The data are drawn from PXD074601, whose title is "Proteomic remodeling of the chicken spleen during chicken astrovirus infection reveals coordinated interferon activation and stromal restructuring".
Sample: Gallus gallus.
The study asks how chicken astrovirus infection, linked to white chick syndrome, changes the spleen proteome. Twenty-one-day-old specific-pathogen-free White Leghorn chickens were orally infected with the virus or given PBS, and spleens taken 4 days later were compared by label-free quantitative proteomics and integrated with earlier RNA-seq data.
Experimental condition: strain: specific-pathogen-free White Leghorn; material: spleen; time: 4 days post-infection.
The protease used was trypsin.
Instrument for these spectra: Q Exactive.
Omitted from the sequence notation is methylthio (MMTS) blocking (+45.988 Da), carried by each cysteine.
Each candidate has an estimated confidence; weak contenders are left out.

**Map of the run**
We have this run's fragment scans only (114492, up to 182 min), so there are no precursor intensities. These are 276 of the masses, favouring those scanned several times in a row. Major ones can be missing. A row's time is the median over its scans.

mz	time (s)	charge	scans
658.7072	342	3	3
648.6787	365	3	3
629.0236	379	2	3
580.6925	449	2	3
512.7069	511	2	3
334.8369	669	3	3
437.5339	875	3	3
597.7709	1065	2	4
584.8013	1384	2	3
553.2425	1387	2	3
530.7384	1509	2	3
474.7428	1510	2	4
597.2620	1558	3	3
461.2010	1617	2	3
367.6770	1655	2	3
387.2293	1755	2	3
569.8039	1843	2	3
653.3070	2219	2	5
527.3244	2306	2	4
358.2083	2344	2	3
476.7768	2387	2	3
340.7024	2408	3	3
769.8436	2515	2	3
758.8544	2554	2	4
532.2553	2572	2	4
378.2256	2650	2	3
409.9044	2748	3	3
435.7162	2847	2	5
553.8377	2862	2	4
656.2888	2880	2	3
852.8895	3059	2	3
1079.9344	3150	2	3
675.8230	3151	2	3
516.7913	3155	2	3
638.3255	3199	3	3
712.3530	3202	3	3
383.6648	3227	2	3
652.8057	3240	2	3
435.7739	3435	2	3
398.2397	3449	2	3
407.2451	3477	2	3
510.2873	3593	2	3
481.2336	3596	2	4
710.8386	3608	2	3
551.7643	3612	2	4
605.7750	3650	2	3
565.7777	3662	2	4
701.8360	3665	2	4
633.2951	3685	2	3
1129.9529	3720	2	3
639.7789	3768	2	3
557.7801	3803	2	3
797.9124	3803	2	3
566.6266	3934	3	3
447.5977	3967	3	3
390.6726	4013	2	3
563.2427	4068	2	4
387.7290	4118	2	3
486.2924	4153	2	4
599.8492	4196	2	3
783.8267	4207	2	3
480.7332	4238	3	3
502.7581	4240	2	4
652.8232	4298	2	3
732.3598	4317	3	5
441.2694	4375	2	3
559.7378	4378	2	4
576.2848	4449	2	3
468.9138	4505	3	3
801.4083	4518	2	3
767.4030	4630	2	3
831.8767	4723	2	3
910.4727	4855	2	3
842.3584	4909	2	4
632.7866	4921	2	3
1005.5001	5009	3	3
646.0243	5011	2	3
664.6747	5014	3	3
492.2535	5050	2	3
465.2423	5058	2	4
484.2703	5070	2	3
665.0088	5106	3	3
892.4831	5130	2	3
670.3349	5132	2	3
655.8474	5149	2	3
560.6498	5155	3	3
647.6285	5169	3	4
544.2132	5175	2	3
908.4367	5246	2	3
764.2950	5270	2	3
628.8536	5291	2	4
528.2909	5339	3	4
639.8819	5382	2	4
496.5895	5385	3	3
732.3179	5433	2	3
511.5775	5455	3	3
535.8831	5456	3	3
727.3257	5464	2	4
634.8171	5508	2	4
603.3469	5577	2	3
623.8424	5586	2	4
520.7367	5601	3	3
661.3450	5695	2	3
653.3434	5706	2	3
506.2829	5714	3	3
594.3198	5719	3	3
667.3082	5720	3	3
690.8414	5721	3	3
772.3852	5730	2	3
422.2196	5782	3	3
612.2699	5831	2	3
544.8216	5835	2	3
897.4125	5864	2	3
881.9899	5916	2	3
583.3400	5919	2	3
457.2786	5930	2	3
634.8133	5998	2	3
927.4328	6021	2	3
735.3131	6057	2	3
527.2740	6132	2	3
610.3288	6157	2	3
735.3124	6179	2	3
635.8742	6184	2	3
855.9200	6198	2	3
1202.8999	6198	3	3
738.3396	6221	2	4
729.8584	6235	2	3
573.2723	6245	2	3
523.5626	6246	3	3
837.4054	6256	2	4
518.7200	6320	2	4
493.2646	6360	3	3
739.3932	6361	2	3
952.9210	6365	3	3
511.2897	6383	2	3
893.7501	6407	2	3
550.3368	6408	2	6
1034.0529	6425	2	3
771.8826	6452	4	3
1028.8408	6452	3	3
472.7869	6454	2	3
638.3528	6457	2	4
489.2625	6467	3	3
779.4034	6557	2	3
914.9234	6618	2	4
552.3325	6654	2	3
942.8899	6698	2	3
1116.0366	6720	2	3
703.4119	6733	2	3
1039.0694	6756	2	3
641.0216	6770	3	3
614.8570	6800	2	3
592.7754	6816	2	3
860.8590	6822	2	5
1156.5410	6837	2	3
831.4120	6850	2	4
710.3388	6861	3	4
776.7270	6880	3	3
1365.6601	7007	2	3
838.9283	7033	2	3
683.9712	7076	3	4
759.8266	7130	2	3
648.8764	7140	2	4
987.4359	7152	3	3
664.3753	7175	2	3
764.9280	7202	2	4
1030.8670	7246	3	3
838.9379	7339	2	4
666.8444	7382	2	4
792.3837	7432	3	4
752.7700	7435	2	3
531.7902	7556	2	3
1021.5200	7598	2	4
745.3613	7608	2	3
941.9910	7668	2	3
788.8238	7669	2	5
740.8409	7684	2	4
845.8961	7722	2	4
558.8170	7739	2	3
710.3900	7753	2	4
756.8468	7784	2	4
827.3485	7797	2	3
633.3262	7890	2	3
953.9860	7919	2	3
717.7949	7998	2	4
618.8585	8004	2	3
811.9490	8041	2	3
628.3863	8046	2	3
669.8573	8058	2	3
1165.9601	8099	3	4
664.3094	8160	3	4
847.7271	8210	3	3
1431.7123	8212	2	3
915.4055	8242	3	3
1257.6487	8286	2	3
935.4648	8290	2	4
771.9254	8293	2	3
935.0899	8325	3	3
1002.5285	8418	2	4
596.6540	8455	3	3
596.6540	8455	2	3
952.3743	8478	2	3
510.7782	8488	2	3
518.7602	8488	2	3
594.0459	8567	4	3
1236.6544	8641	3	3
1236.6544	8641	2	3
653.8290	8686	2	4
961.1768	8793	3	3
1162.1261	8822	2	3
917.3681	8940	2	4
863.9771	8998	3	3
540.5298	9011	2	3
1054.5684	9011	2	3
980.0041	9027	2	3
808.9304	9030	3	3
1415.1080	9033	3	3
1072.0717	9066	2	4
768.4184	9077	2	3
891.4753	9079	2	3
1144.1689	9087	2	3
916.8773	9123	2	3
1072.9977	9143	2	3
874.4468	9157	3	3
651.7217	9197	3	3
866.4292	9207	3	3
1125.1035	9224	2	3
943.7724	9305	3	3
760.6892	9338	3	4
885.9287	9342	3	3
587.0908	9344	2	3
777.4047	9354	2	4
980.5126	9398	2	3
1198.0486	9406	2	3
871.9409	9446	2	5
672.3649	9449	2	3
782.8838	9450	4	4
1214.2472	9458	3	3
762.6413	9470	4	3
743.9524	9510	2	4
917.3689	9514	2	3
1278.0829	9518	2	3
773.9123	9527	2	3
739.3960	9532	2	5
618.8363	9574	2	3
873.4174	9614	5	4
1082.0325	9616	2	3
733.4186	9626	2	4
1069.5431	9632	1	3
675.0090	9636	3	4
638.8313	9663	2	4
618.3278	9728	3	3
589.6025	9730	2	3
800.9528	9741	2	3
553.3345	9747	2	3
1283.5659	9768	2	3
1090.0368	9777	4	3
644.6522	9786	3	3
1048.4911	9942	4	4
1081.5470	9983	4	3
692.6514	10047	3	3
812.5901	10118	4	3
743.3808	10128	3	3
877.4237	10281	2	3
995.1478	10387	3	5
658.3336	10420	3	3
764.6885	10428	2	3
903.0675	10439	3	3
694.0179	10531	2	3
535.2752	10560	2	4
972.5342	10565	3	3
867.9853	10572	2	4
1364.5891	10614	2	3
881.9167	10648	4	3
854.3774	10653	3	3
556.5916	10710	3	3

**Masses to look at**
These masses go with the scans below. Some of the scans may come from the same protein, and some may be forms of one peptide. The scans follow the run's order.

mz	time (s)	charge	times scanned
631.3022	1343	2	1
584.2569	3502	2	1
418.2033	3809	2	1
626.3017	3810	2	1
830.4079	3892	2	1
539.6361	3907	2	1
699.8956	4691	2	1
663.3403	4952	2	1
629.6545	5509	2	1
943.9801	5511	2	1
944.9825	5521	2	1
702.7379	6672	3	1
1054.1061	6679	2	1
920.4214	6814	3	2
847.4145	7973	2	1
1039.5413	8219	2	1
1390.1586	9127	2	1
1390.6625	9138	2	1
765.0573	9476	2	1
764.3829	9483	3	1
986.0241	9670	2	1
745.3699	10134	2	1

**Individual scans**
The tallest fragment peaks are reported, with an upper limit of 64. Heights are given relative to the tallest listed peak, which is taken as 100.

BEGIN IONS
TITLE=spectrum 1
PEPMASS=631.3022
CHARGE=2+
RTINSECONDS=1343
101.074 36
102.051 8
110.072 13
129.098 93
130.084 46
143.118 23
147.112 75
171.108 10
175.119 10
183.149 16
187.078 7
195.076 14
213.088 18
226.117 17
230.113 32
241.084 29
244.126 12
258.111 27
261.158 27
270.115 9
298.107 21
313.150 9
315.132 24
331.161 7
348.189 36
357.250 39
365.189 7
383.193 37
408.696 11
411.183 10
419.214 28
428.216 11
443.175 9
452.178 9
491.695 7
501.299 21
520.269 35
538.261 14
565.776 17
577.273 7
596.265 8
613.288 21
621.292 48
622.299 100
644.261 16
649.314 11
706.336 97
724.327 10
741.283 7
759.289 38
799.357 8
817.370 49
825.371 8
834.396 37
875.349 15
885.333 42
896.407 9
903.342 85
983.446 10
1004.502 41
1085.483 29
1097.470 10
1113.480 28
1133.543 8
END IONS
Peak labels: 147.112 y1; 230.113 a2; 241.084 b2-NH3; 244.126 y2-NH3; 258.111 b2; 261.158 y2; 298.107 b3-NH3; 315.132 b3; 331.161 y3-NH3; 348.189 y3; 408.696 y8-H2O 2+; 411.183 b4-NH3; 428.216 b4; 520.269 y5; 538.261 b5-H2O; 596.265 b6-NH3; 613.288 b6; 622.299 parent-H2O 2+; 649.314 y6; 706.336 y7; 724.327 b7-H2O; 817.370 y8-NH3; 825.371 b8-H2O; 834.396 y8; 896.407 b9-H2O; 983.446 b10-H2O; 1004.502 y10; 1097.470 b11-H2O; 1133.543 y11
ID: QEGLQGETASNK
Chance of being right: 0.99
Probably mixed in: EGGREDDGSPLK, charge 2, m/z 630.30; its peaks: 357.250 y3; 644.261 b6; 759.289 b7; 903.342 b9; 1113.480 b11

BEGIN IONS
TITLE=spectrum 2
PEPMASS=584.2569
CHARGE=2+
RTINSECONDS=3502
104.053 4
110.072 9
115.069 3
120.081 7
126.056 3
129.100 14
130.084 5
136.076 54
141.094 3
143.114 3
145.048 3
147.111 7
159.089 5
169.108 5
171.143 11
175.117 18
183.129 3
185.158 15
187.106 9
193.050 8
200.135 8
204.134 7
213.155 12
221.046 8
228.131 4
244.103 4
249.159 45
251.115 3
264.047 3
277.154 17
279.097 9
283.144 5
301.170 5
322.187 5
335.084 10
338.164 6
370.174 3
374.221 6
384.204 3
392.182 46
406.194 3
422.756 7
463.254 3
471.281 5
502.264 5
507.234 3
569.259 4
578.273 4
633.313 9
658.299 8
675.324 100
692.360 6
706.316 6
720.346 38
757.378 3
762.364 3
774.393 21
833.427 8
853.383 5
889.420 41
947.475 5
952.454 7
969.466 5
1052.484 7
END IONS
Peak labels: 104.053 immonium M; 175.117 y1; 193.050 a2; 221.046 b2; 335.084 b3; 374.221 y3; 502.264 y4; 633.313 y5; 720.346 y6; 833.427 y7; 947.475 y8
ID: ACNISMQQAR
Chance of being right: 0.99

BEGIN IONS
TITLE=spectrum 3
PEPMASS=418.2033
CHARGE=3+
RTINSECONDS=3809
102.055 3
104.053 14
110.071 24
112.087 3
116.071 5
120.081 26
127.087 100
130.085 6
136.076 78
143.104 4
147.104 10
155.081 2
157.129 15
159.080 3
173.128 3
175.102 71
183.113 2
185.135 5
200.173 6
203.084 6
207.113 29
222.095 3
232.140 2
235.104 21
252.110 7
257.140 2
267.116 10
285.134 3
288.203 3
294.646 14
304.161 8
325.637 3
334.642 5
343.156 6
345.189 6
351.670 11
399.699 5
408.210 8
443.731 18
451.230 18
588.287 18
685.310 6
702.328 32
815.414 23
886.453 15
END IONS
Peak labels: 102.055 immonium E; 104.053 immonium M; 110.071 immonium H; 112.087 immonium R-NH3; 120.081 immonium F; 136.076 immonium Y; 203.084 b2; 252.110 int(NH); 257.140 int(HF-CO); 285.134 int(HF); 294.646 y4 2+; 304.161 y2; 343.156 y5-NH3 2+; 351.670 y5 2+; 399.699 y6-NH3 2+; 408.210 y6 2+; 443.731 y7 2+; 451.230 y3; 588.287 y4; 685.310 y5-NH3; 702.328 y5; 815.414 y6; 886.453 y7
ID: AMYALNHFER picked at isotope +1
Chance of being right: 0.99

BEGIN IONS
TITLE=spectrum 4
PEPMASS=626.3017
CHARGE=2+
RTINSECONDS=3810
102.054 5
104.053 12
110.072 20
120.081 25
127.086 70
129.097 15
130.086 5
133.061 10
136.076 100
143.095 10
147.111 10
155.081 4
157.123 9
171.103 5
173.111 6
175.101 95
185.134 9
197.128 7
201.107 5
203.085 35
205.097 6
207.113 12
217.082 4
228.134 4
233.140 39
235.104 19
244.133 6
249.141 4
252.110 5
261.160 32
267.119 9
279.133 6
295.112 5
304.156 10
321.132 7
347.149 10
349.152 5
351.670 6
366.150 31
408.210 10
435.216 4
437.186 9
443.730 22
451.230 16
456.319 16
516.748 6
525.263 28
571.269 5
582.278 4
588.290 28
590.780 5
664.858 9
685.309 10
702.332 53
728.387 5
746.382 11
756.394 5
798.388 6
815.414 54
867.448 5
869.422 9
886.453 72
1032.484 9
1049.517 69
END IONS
Peak labels: 102.054 immonium E; 104.053 immonium M; 110.072 immonium H; 120.081 immonium F; 136.076 immonium Y; 203.085 b2; 228.134 int(LN); 252.110 int(NH); 267.119 int(MY-CO); 295.112 int(MY); 351.670 y5 2+; 366.150 b3; 408.210 y6 2+; 435.216 y7-NH3 2+; 437.186 b4; 443.730 y7 2+; 451.230 y3; 516.748 y8-NH3 2+; 525.263 y8 2+; 588.290 y4; 590.780 y9 2+; 685.309 y5-NH3; 702.332 y5; 798.388 y6-NH3; 815.414 y6; 869.422 y7-NH3; 886.453 y7; 1032.484 y8-NH3; 1049.517 y8
ID: AMYALNHFER
Chance of being right: 0.99

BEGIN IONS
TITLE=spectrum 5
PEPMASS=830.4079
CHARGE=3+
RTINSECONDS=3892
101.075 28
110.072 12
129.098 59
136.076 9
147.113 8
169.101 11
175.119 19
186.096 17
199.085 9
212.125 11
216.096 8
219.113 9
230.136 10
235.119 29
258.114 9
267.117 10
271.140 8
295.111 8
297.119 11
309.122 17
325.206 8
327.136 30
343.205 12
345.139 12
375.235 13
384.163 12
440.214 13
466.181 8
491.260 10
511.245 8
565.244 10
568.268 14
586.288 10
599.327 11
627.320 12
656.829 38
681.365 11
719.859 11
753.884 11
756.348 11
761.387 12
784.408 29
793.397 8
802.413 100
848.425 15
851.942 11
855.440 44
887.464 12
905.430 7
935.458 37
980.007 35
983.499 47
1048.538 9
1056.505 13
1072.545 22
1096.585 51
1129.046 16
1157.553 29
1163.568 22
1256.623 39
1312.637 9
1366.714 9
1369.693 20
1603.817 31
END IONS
Peak labels: 110.072 immonium H; 175.119 y1; 345.139 b3; 375.235 y3; 627.320 y5; 753.884 y13 2+; 802.413 y14 2+; 851.942 y15 2+; 887.464 y16 2+; 980.007 y18 2+; 1056.505 y9; 1072.545 y20 2+; 1157.553 y10; 1256.623 y11; 1369.693 y12; 1603.817 y14
ID: ESQGQGQAVPHIVTSNVEHDSIR picked at isotope +1
Chance of being right: 0.98

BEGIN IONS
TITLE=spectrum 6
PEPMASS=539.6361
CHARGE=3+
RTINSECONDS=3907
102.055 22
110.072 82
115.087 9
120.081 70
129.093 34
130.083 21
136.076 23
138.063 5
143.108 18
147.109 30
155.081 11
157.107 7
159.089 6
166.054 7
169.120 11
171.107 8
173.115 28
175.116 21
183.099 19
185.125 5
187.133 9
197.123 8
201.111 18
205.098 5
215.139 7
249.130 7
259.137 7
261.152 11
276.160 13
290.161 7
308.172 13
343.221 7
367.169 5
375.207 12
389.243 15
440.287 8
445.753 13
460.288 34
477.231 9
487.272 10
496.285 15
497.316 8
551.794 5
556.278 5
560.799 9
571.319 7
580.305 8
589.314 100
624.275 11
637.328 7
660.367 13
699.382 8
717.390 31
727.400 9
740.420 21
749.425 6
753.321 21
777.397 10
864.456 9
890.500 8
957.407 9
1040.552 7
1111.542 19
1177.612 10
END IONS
Peak labels: 102.055 immonium E; 110.072 immonium H; 440.287 y4; 445.753 b7 2+; 487.272 b8-H2O 2+; 551.794 b9-H2O 2+; 560.799 b9 2+; 580.305 b10-H2O 2+; 589.314 b10 2+; 727.400 y7; 740.420 y13 2+; 890.500 b7; 1177.612 b10
ID: HWRPTVLTEGPPVK
Chance of being right: 0.90
Probably mixed in: AASHQEEFGAEALTR, charge 3, m/z 539.59; its peaks: 460.288 y4; 624.275 b6; 660.367 y6; 717.390 y7; 753.321 b7; 864.456 y8; 957.407 b9

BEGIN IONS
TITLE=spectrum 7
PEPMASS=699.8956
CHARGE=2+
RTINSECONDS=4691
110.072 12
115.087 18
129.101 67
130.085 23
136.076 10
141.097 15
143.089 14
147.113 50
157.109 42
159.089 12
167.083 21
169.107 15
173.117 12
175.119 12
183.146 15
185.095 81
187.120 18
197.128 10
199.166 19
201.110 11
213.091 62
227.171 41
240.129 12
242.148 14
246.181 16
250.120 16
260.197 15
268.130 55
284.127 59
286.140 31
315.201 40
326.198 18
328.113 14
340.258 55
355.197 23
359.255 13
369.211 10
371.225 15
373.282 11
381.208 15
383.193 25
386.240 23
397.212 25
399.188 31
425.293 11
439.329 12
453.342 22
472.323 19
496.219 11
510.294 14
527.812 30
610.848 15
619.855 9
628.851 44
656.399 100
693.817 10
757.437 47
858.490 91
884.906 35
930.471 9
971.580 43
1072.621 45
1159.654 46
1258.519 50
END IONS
Peak labels: 115.087 a2; 129.101 y1-H2O; 130.085 y1-NH3; 147.113 y1; 260.197 y2; 268.130 int(PST-H2O); 286.140 int(PST); 373.282 y3; 510.294 int(PGEII); 527.812 y10-H2O 2+; 619.855 y12-H2O 2+; 628.851 y12 2+; 656.399 y6; 757.437 y7; 858.490 y8; 971.580 y9; 1072.621 y10; 1159.654 y11
ID: AAPSTLTTPGEIIK
Chance of being right: 0.99

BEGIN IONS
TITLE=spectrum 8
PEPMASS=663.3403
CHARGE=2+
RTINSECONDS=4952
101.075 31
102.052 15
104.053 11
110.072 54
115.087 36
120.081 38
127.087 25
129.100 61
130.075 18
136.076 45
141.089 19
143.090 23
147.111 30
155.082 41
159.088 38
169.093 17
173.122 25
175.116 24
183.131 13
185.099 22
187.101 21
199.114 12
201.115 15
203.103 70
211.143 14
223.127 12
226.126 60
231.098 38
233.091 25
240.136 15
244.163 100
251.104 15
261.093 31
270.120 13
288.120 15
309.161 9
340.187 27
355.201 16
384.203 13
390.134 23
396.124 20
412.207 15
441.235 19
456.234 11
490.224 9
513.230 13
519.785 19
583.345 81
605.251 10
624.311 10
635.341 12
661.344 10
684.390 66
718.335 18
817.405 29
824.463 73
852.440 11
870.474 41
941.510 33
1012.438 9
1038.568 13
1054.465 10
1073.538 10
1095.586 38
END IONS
Peak labels: 147.111 y1; 203.103 a2; 231.098 b2; 244.163 y2; 288.120 b3; 340.187 int(PLE); 355.201 y3-H2O; 441.235 int(TPLE); 519.785 y9 2+; 583.345 y5; 684.390 y6; 870.474 y7; 941.510 y8; 1038.568 y9; 1095.586 y10
ID: TEGPAWTPLEPK
Chance of being right: 0.99

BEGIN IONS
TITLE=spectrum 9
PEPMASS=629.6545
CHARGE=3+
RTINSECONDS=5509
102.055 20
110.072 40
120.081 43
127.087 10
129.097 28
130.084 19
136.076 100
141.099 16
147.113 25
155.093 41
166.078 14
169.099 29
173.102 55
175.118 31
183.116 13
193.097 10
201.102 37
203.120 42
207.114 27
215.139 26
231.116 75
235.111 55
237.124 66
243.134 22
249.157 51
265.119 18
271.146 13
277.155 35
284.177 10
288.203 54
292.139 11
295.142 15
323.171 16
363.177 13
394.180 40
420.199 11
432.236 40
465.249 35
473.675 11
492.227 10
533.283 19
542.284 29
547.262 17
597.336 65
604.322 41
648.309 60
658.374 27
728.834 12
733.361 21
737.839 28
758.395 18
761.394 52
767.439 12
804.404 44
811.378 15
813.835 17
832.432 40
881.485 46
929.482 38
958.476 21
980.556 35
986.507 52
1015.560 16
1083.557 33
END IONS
Peak labels: 102.055 immonium E; 110.072 immonium H; 175.118 y1; 292.139 int(PGH); 323.171 int(APGP); 363.177 int(PGHA); 420.199 int(PGHAG); 432.236 y3; 465.249 y8 2+; 492.227 b5; 533.283 y10-H2O 2+; 542.284 y10 2+; 547.262 y4; 648.309 y5; 733.361 b8; 758.395 y15-NH3 2+; 761.394 y6; 804.404 b9; 832.432 y7; 929.482 y8; 958.476 b11; 986.507 y9; 1083.557 y10
ID: AEPGHAGLAPGPALTDWAR
Chance of being right: 0.99

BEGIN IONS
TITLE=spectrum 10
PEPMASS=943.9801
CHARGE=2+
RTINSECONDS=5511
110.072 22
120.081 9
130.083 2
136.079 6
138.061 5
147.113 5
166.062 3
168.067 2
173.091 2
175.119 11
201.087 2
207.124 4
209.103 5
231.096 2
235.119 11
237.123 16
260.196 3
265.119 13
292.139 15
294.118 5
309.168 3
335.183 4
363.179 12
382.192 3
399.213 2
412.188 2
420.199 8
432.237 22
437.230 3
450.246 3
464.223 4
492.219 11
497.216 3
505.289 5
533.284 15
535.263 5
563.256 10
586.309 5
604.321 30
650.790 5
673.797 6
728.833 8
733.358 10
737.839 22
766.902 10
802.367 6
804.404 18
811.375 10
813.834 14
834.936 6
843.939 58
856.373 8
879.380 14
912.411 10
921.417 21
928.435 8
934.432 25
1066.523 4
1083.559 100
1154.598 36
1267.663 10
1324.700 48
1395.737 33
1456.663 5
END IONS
Same neutral mass as scan 9, in a different charge state and at about the same time. Recurring here: that scan's b5, b8, b9, y1, y3 and y10.
Peak labels: 110.072 immonium H; 173.091 a2; 175.119 y1; 201.087 b2; 209.103 int(HA); 292.139 int(PGH); 363.179 int(PGHA); 420.199 int(PGHAG); 432.237 y3; 464.223 a5; 492.219 b5; 533.284 int(PGHAGL); 535.263 a6; 563.256 b6; 733.358 b8; 766.902 y15 2+; 804.404 b9; 834.936 y17-H2O 2+; 843.939 y17 2+; 1066.523 y10-NH3; 1083.559 y10; 1154.598 y11; 1324.700 y13; 1395.737 y14
ID: AEPGHAGLAPGPALTDWAR
Chance of being right: 0.99

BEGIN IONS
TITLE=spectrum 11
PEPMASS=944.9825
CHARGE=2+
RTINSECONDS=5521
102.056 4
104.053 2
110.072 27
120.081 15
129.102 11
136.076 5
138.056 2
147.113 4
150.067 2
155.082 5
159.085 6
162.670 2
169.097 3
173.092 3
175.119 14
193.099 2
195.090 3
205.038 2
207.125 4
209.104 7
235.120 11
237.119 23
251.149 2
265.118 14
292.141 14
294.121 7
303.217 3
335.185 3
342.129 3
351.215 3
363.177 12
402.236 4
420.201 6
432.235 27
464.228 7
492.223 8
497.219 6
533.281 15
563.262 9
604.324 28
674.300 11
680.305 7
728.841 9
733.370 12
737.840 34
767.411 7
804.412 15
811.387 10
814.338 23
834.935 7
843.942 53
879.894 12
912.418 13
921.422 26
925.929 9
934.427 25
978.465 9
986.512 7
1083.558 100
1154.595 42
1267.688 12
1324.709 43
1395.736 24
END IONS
Peak labels: 102.056 immonium E; 110.072 immonium H; 155.082 int(PG); 169.097 int(AP); 173.092 a2; 175.119 y1; 195.090 int(GH); 209.104 int(HA); 292.141 int(PGH); 363.177 int(PGHA); 420.201 int(PGHAG); 432.235 y3; 464.228 a5; 492.223 b5; 533.281 y10-H2O 2+; 563.262 b6; 733.370 b8; 804.412 b9; 834.935 y17-H2O 2+; 843.942 y17 2+; 986.512 y9; 1083.558 y10; 1154.595 y11; 1267.688 y12; 1324.709 y13; 1395.736 y14
ID: AEPGHAGLAPGPALTDWAR picked at isotope +2
Chance of being right: 0.99

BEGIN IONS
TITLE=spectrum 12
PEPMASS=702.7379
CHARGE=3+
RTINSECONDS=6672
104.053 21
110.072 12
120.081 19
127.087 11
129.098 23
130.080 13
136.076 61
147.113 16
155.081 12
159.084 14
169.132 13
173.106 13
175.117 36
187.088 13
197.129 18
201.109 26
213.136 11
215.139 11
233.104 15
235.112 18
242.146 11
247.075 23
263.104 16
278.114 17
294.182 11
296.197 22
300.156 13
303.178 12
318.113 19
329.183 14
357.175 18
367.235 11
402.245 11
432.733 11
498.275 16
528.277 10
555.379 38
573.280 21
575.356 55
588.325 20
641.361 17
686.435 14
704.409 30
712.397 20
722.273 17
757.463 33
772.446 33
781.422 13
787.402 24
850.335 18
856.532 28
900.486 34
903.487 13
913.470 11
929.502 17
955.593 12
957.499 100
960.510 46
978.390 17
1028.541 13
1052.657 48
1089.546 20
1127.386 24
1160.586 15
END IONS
Peak labels: 104.053 immonium M; 127.087 b2-NH3 2+; 147.113 y1; 294.182 int(PPV); 296.197 int(PVV); 367.235 int(PVVA); 498.275 int(PVVAM); 528.277 b4; 575.356 y11 2+; 641.361 b5; 712.397 b6; 757.463 y7; 781.422 b7-H2O; 856.532 y8; 900.486 b8; 929.502 a9; 955.593 y9; 957.499 b9; 1052.657 y10
ID: IREELASTGPPVVAMPVVIK
Chance of being right: 0.99

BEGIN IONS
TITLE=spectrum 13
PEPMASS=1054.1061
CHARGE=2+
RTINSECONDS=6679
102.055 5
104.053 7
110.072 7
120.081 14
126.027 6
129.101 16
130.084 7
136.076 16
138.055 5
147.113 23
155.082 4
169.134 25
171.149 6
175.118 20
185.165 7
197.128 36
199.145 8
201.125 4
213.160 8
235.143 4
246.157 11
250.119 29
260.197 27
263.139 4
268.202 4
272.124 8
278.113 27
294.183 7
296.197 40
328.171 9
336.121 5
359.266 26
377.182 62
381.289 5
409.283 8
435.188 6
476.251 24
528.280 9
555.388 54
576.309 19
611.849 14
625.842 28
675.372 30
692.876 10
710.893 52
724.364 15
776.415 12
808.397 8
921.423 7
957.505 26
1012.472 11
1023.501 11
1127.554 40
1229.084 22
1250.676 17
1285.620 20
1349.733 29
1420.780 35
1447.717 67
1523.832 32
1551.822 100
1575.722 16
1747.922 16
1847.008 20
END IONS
Peak labels: 102.055 immonium E; 104.053 immonium M; 129.101 y1-H2O; 147.113 y1; 155.082 int(GP); 169.134 int(PV-CO); 171.149 int(VV-CO); 185.165 int(VI-CO); 197.128 int(PV); 199.145 int(VV); 213.160 int(VI); 260.197 y2; 294.183 int(PPV); 296.197 int(PVV); 328.171 int(MPV); 359.266 y3; 409.283 int(PVVI); 528.280 b4; 555.388 y5; 576.309 b11 2+; 625.842 b12 2+; 675.372 b13 2+; 710.893 b14 2+; 776.415 b15 2+; 957.505 b9; 1250.676 b12; 1349.733 b13; 1420.780 b14; 1523.832 a15; 1551.822 b15; 1847.008 b18
ID: IREELASTGPPVVAMPVVIK picked at isotope +1
Chance of being right: 0.99

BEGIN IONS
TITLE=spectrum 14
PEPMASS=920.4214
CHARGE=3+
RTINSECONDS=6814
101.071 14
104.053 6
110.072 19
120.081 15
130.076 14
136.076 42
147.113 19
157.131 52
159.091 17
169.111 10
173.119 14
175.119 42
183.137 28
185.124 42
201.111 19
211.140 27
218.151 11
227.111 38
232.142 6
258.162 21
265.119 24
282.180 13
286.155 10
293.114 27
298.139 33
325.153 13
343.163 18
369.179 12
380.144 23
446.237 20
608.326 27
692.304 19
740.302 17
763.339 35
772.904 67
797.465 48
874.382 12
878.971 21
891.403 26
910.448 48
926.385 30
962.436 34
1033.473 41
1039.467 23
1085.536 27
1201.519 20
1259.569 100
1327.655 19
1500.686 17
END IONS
Peak labels: 101.071 immonium Q; 104.053 immonium M; 110.072 immonium H; 136.076 immonium Y; 159.091 immonium W; 175.119 y1; 258.162 a2; 282.180 int(PLA); 286.155 b2; 298.139 int(APE); 369.179 int(APEA); 446.237 y4; 692.304 y6; 763.339 y7; 891.403 y8; 962.436 y9; 1033.473 y10; 1201.519 b10-H2O; 1259.569 y12; 1500.686 b13
ID: WVYMDHNATTPLAPEAAQAMDEAAR
Chance of being right: 0.90

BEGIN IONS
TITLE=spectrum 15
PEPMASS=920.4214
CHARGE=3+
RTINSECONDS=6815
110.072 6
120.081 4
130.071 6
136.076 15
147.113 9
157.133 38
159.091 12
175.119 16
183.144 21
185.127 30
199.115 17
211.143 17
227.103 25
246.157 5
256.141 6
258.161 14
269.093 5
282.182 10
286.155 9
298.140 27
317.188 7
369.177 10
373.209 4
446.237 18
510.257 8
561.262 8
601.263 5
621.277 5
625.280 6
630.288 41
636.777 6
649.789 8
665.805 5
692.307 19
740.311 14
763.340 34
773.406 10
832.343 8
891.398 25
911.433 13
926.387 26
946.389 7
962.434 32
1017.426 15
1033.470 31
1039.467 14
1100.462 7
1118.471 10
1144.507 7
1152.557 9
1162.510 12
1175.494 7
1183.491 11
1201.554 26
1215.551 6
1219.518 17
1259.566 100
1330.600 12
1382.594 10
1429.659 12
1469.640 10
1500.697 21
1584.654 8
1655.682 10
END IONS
The same precursor as scan 14 and at about the same time. The peaks in common include scan 14's y1, y4, y6, y7, y8, y9, y10 and y12.
Peak labels: 110.072 immonium H; 136.076 immonium Y; 157.133 int(LA-CO); 159.091 immonium W; 175.119 y1; 185.127 int(LA); 211.143 int(PL); 227.103 int(PE); 246.157 y2; 258.161 a2; 282.182 int(PLA); 286.155 b2; 298.140 int(APE); 317.188 y3; 369.177 int(APEA); 446.237 y4; 561.262 y5; 601.263 b10-H2O 2+; 621.277 y12-H2O 2+; 630.288 y12 2+; 649.789 b11-H2O 2+; 665.805 y13 2+; 692.307 y6; 763.340 y7; 832.343 b6; 891.398 y8; 946.389 b7; 962.434 y9; 1017.426 b8; 1033.470 y10; 1100.462 b9-H2O; 1118.471 b9; 1144.507 y11-H2O; 1162.510 y11; 1219.518 b10; 1259.566 y12; 1330.600 y13; 1429.659 b12; 1500.697 b13
ID: WVYMDHNATTPLAPEAAQAMDEAAR
Chance of being right: 0.99

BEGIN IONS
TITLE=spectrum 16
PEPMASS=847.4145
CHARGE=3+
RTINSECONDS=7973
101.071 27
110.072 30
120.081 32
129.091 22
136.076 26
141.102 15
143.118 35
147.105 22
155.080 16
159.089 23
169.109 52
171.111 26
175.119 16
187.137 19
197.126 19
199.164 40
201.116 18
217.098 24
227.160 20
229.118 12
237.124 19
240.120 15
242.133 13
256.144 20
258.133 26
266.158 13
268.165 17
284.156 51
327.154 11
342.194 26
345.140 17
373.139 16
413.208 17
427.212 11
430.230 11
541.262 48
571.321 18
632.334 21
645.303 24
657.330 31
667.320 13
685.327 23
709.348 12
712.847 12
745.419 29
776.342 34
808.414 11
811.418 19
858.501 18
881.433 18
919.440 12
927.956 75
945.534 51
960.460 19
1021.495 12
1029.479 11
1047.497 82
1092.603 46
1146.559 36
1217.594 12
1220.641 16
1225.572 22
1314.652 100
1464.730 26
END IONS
Peak labels: 101.071 immonium Q; 110.072 immonium H; 143.118 a2; 159.089 immonium W; 171.111 b2; 266.158 y2-H2O; 268.165 int(PAV); 345.140 int(SEQ); 413.208 y3; 541.262 int(PVSEQ); 645.303 y5; 657.330 a7; 667.320 b7-H2O; 685.327 b7; 712.847 y13-H2O 2+; 776.342 y6; 919.440 y17-NH3 2+; 927.956 y17 2+; 960.460 y8; 1029.479 y9-H2O; 1047.497 y9; 1146.559 y10; 1217.594 y11; 1225.572 b12; 1314.652 y12
ID: GLSSGPWPVSEQPAVSLAMTMEHK picked at isotope +1
Chance of being right: 0.90

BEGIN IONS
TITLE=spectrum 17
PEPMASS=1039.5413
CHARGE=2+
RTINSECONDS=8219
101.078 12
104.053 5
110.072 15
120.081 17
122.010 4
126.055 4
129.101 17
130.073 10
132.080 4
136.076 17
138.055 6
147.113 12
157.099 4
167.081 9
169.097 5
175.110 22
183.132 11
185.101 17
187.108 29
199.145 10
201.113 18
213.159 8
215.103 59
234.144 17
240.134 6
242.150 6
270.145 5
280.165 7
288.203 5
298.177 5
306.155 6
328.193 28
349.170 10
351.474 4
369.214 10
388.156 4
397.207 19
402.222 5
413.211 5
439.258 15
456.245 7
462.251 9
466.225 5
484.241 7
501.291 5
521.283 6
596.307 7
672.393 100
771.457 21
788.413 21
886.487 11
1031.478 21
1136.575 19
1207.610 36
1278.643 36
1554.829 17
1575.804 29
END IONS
Peak labels: none made
ID: unknown

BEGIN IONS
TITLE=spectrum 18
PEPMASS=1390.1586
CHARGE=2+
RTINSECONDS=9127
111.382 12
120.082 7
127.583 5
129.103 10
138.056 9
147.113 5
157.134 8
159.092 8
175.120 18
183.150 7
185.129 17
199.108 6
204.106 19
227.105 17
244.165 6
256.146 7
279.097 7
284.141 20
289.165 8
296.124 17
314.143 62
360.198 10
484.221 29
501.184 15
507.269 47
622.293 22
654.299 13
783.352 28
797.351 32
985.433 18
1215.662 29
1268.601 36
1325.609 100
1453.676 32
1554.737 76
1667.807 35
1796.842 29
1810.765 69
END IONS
Peak labels: 120.082 immonium F; 157.134 a2; 159.092 immonium W; 175.120 y1; 185.129 b2; 199.108 int(PT); 227.105 int(EP); 256.146 int(PW-CO); 284.141 int(PW); 289.165 y2; 360.198 y3; 484.221 int(PWAE); 507.269 y4; 622.293 y5; 654.299 y12-H2O 2+; 1268.601 y11; 1325.609 y12; 1453.676 y13; 1554.737 y14; 1667.807 y15; 1796.842 y16
ID: LAEPTDPWAEITQGPSESFVDFANR picked at isotope +2
Chance of being right: 0.99

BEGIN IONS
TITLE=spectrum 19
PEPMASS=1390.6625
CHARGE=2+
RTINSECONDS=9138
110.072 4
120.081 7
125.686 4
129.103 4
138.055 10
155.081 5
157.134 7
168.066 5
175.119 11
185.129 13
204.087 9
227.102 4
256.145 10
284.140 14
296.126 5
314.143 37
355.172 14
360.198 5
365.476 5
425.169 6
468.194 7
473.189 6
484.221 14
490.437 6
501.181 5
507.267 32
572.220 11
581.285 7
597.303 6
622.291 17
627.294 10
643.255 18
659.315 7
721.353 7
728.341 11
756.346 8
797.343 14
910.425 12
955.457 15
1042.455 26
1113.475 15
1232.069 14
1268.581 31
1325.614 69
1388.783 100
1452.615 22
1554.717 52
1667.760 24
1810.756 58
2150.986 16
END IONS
Peak labels: 120.081 immonium F; 157.134 a2; 175.119 y1; 185.129 b2; 355.172 int(PWA); 360.198 y3; 507.267 y4; 597.303 int(PWAEI); 622.291 y5; 627.294 b6; 721.353 y6; 910.425 b8; 955.457 y8; 1268.581 y11; 1325.614 y12; 1554.717 y14; 2150.986 y19
ID: LAEPTDPWAEITQGPSESFVDFANR picked at isotope +3
Chance of being right: 0.99

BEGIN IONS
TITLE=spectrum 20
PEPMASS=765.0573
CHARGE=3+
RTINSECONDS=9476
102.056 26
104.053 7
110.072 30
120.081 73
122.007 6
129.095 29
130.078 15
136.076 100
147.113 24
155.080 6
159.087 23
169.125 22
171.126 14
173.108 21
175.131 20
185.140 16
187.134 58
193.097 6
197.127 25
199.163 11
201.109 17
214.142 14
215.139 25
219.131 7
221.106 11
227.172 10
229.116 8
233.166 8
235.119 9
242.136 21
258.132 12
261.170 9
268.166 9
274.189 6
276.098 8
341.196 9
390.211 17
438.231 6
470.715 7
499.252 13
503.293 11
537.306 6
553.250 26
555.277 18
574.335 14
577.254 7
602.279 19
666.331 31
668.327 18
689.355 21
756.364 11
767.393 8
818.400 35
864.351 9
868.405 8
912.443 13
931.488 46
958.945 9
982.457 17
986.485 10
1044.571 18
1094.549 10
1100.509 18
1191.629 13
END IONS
Peak labels: 102.056 immonium E; 104.053 immonium M; 120.081 immonium F; 390.211 y3; 499.252 int(PSTAAA); 503.293 y4; 574.335 y5; 689.355 y6; 818.400 y7; 931.488 y8; 1044.571 y9; 1100.509 b12; 1191.629 y10
ID: MGQEGVPSTAAAFILEDALSQR picked at isotope +2
Chance of being right: 0.90

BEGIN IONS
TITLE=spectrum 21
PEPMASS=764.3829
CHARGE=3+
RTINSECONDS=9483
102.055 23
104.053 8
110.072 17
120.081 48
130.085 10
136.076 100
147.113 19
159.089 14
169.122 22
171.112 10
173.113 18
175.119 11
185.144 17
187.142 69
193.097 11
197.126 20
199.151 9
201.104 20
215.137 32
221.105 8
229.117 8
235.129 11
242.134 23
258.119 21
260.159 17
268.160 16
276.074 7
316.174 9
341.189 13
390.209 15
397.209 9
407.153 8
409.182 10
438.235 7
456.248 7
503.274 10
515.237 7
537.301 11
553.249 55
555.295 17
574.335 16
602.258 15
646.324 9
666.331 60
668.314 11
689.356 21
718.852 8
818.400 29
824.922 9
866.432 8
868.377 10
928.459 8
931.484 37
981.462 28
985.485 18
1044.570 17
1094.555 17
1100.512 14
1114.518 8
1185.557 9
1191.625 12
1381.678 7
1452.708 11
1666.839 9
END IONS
Peak labels: 102.055 immonium E; 104.053 immonium M; 120.081 immonium F; 175.119 y1; 390.209 y3; 574.335 y5; 602.258 b6; 689.356 y6; 818.400 y7; 931.484 y8; 1044.570 y9; 1100.512 b12; 1191.625 y10
ID: MGQEGVPSTAAAFILEDALSQR
Chance of being right: 0.90

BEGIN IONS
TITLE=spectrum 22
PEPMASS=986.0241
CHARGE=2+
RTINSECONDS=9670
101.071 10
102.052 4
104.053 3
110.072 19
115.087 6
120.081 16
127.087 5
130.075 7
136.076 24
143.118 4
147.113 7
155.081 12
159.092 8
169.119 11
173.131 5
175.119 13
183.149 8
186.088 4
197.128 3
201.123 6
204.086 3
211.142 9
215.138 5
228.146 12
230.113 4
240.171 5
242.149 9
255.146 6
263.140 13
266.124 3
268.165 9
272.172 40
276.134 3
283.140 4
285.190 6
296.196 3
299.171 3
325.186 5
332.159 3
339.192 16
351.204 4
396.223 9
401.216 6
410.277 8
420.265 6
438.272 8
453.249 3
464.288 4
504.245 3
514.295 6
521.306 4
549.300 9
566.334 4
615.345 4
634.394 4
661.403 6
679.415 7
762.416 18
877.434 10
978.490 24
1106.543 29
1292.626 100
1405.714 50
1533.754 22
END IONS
Peak labels: 101.071 immonium Q; 120.081 immonium F; 127.087 int(GP-CO); 143.118 a2; 155.081 int(GP); 159.092 immonium W; 175.119 y1; 197.128 int(TL-H2O); 215.138 int(TL); 230.113 int(QT); 242.149 int(LQ); 255.146 y2-NH3; 268.165 int(LGP); 272.172 y2; 325.186 b4; 396.223 int(GPLQ); 401.216 y3; 410.277 a5; 420.265 b5-H2O; 438.272 b5; 514.295 y4; 549.300 b6-NH3; 566.334 b6; 615.345 y5; 661.403 b7-H2O; 679.415 b7; 762.416 y6; 877.434 y7; 978.490 y8; 1106.543 y9; 1292.626 y10; 1405.714 y11; 1533.754 y12
ID: GLGPLQIWQTDFTLEPR
Chance of being right: 0.99

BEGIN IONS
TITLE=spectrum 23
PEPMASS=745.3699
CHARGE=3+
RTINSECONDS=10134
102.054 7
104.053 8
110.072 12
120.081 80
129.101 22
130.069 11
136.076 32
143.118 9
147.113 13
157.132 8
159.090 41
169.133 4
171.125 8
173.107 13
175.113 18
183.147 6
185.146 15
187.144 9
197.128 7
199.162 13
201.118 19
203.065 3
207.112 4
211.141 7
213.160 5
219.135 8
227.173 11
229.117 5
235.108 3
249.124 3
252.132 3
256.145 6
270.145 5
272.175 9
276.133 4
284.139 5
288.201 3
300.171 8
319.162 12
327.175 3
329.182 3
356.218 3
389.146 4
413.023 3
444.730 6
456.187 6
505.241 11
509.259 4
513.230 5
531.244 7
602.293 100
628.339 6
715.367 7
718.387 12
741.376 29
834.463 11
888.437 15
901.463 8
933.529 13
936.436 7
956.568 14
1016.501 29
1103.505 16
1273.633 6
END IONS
Peak labels: 102.054 immonium E; 120.081 immonium F; 129.101 y1-H2O; 147.113 y1; 159.090 immonium W; 203.065 int(SD); 256.145 int(PW-CO); 272.175 int(WI-CO); 276.133 int(FAG); 284.139 int(PW); 300.171 int(WI); 319.162 y3; 329.182 int(AGIS); 389.146 int(SDW); 444.730 b8 2+; 456.187 int(PWGD); 505.241 y4; 513.230 b5-H2O; 531.244 b5; 602.293 y5; 715.367 y6; 741.376 b7; 888.437 b8; 901.463 y7; 1016.501 b10; 1103.505 y9; 1273.633 y11
ID: KDEASPLFAGISDWIPWGDK picked at isotope +2
Chance of being right: 0.99

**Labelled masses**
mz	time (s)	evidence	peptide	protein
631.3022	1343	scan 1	QEGLQGETASNK	Gag-Pol polyprotein (R4R041)
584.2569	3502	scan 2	ACNISMQQAR	Gag-Pol polyprotein (R4R041)
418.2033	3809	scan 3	AMYALNHFER picked at isotope +1	Gag-Pol polyprotein (R4R041)
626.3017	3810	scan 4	AMYALNHFER	Gag-Pol polyprotein (R4R041)
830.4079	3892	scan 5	ESQGQGQAVPHIVTSNVEHDSIR picked at isotope +1	SCLY
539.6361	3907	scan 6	HWRPTVLTEGPPVK	Gag-Pol polyprotein (R4R041)
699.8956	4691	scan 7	AAPSTLTTPGEIIK	Gag-Pol polyprotein (R4R041)
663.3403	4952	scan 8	TEGPAWTPLEPK	Gag-Pol polyprotein (R4R041)
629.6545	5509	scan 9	AEPGHAGLAPGPALTDWAR	Gag-Pol polyprotein (R4R041)
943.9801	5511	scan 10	AEPGHAGLAPGPALTDWAR	Gag-Pol polyprotein (R4R041)
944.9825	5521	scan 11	AEPGHAGLAPGPALTDWAR picked at isotope +2	Gag-Pol polyprotein (R4R041)
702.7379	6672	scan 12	IREELASTGPPVVAMPVVIK	Gag-Pol polyprotein (R4R041)
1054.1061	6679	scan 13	IREELASTGPPVVAMPVVIK picked at isotope +1	Gag-Pol polyprotein (R4R041)
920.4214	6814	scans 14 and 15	WVYMDHNATTPLAPEAAQAMDEAAR	SCLY
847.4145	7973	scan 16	GLSSGPWPVSEQPAVSLAMTMEHK picked at isotope +1	Gag-Pol polyprotein (R4R041)
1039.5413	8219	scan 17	unknown	-
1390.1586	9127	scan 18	LAEPTDPWAEITQGPSESFVDFANR picked at isotope +2	Gag-Pol polyprotein (R4R041)
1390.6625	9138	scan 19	LAEPTDPWAEITQGPSESFVDFANR picked at isotope +3	Gag-Pol polyprotein (R4R041)
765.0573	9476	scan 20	MGQEGVPSTAAAFILEDALSQR picked at isotope +2	Gag-Pol polyprotein (R4R041)
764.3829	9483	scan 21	MGQEGVPSTAAAFILEDALSQR	Gag-Pol polyprotein (R4R041)
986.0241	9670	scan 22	GLGPLQIWQTDFTLEPR	Gag-Pol polyprotein (R4R041)
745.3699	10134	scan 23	KDEASPLFAGISDWIPWGDK picked at isotope +2	Gag-Pol polyprotein (R4R041)

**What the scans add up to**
- Scans 1, 2, 3, 4, 6, 7, 8, 9, 10, 11, 12, 13, 16, 18, 19, 20, 21, 22 and 23: 13 peptides of Gag-Pol polyprotein (R4R041). These scans cover residues 206-256, 385-409, 446-459, 562-585, 1224-1245, 1302-1311, 1334-1350, 1472-1481, 1492-1505 and 1558-1589 of its 1603 residues.
- Scans 5, 14 and 15: 2 peptides of Selenocysteine lyase (SCLY, A0A8V1A7S2). These scans cover residues 46-70 and 131-153 of its 451 residues.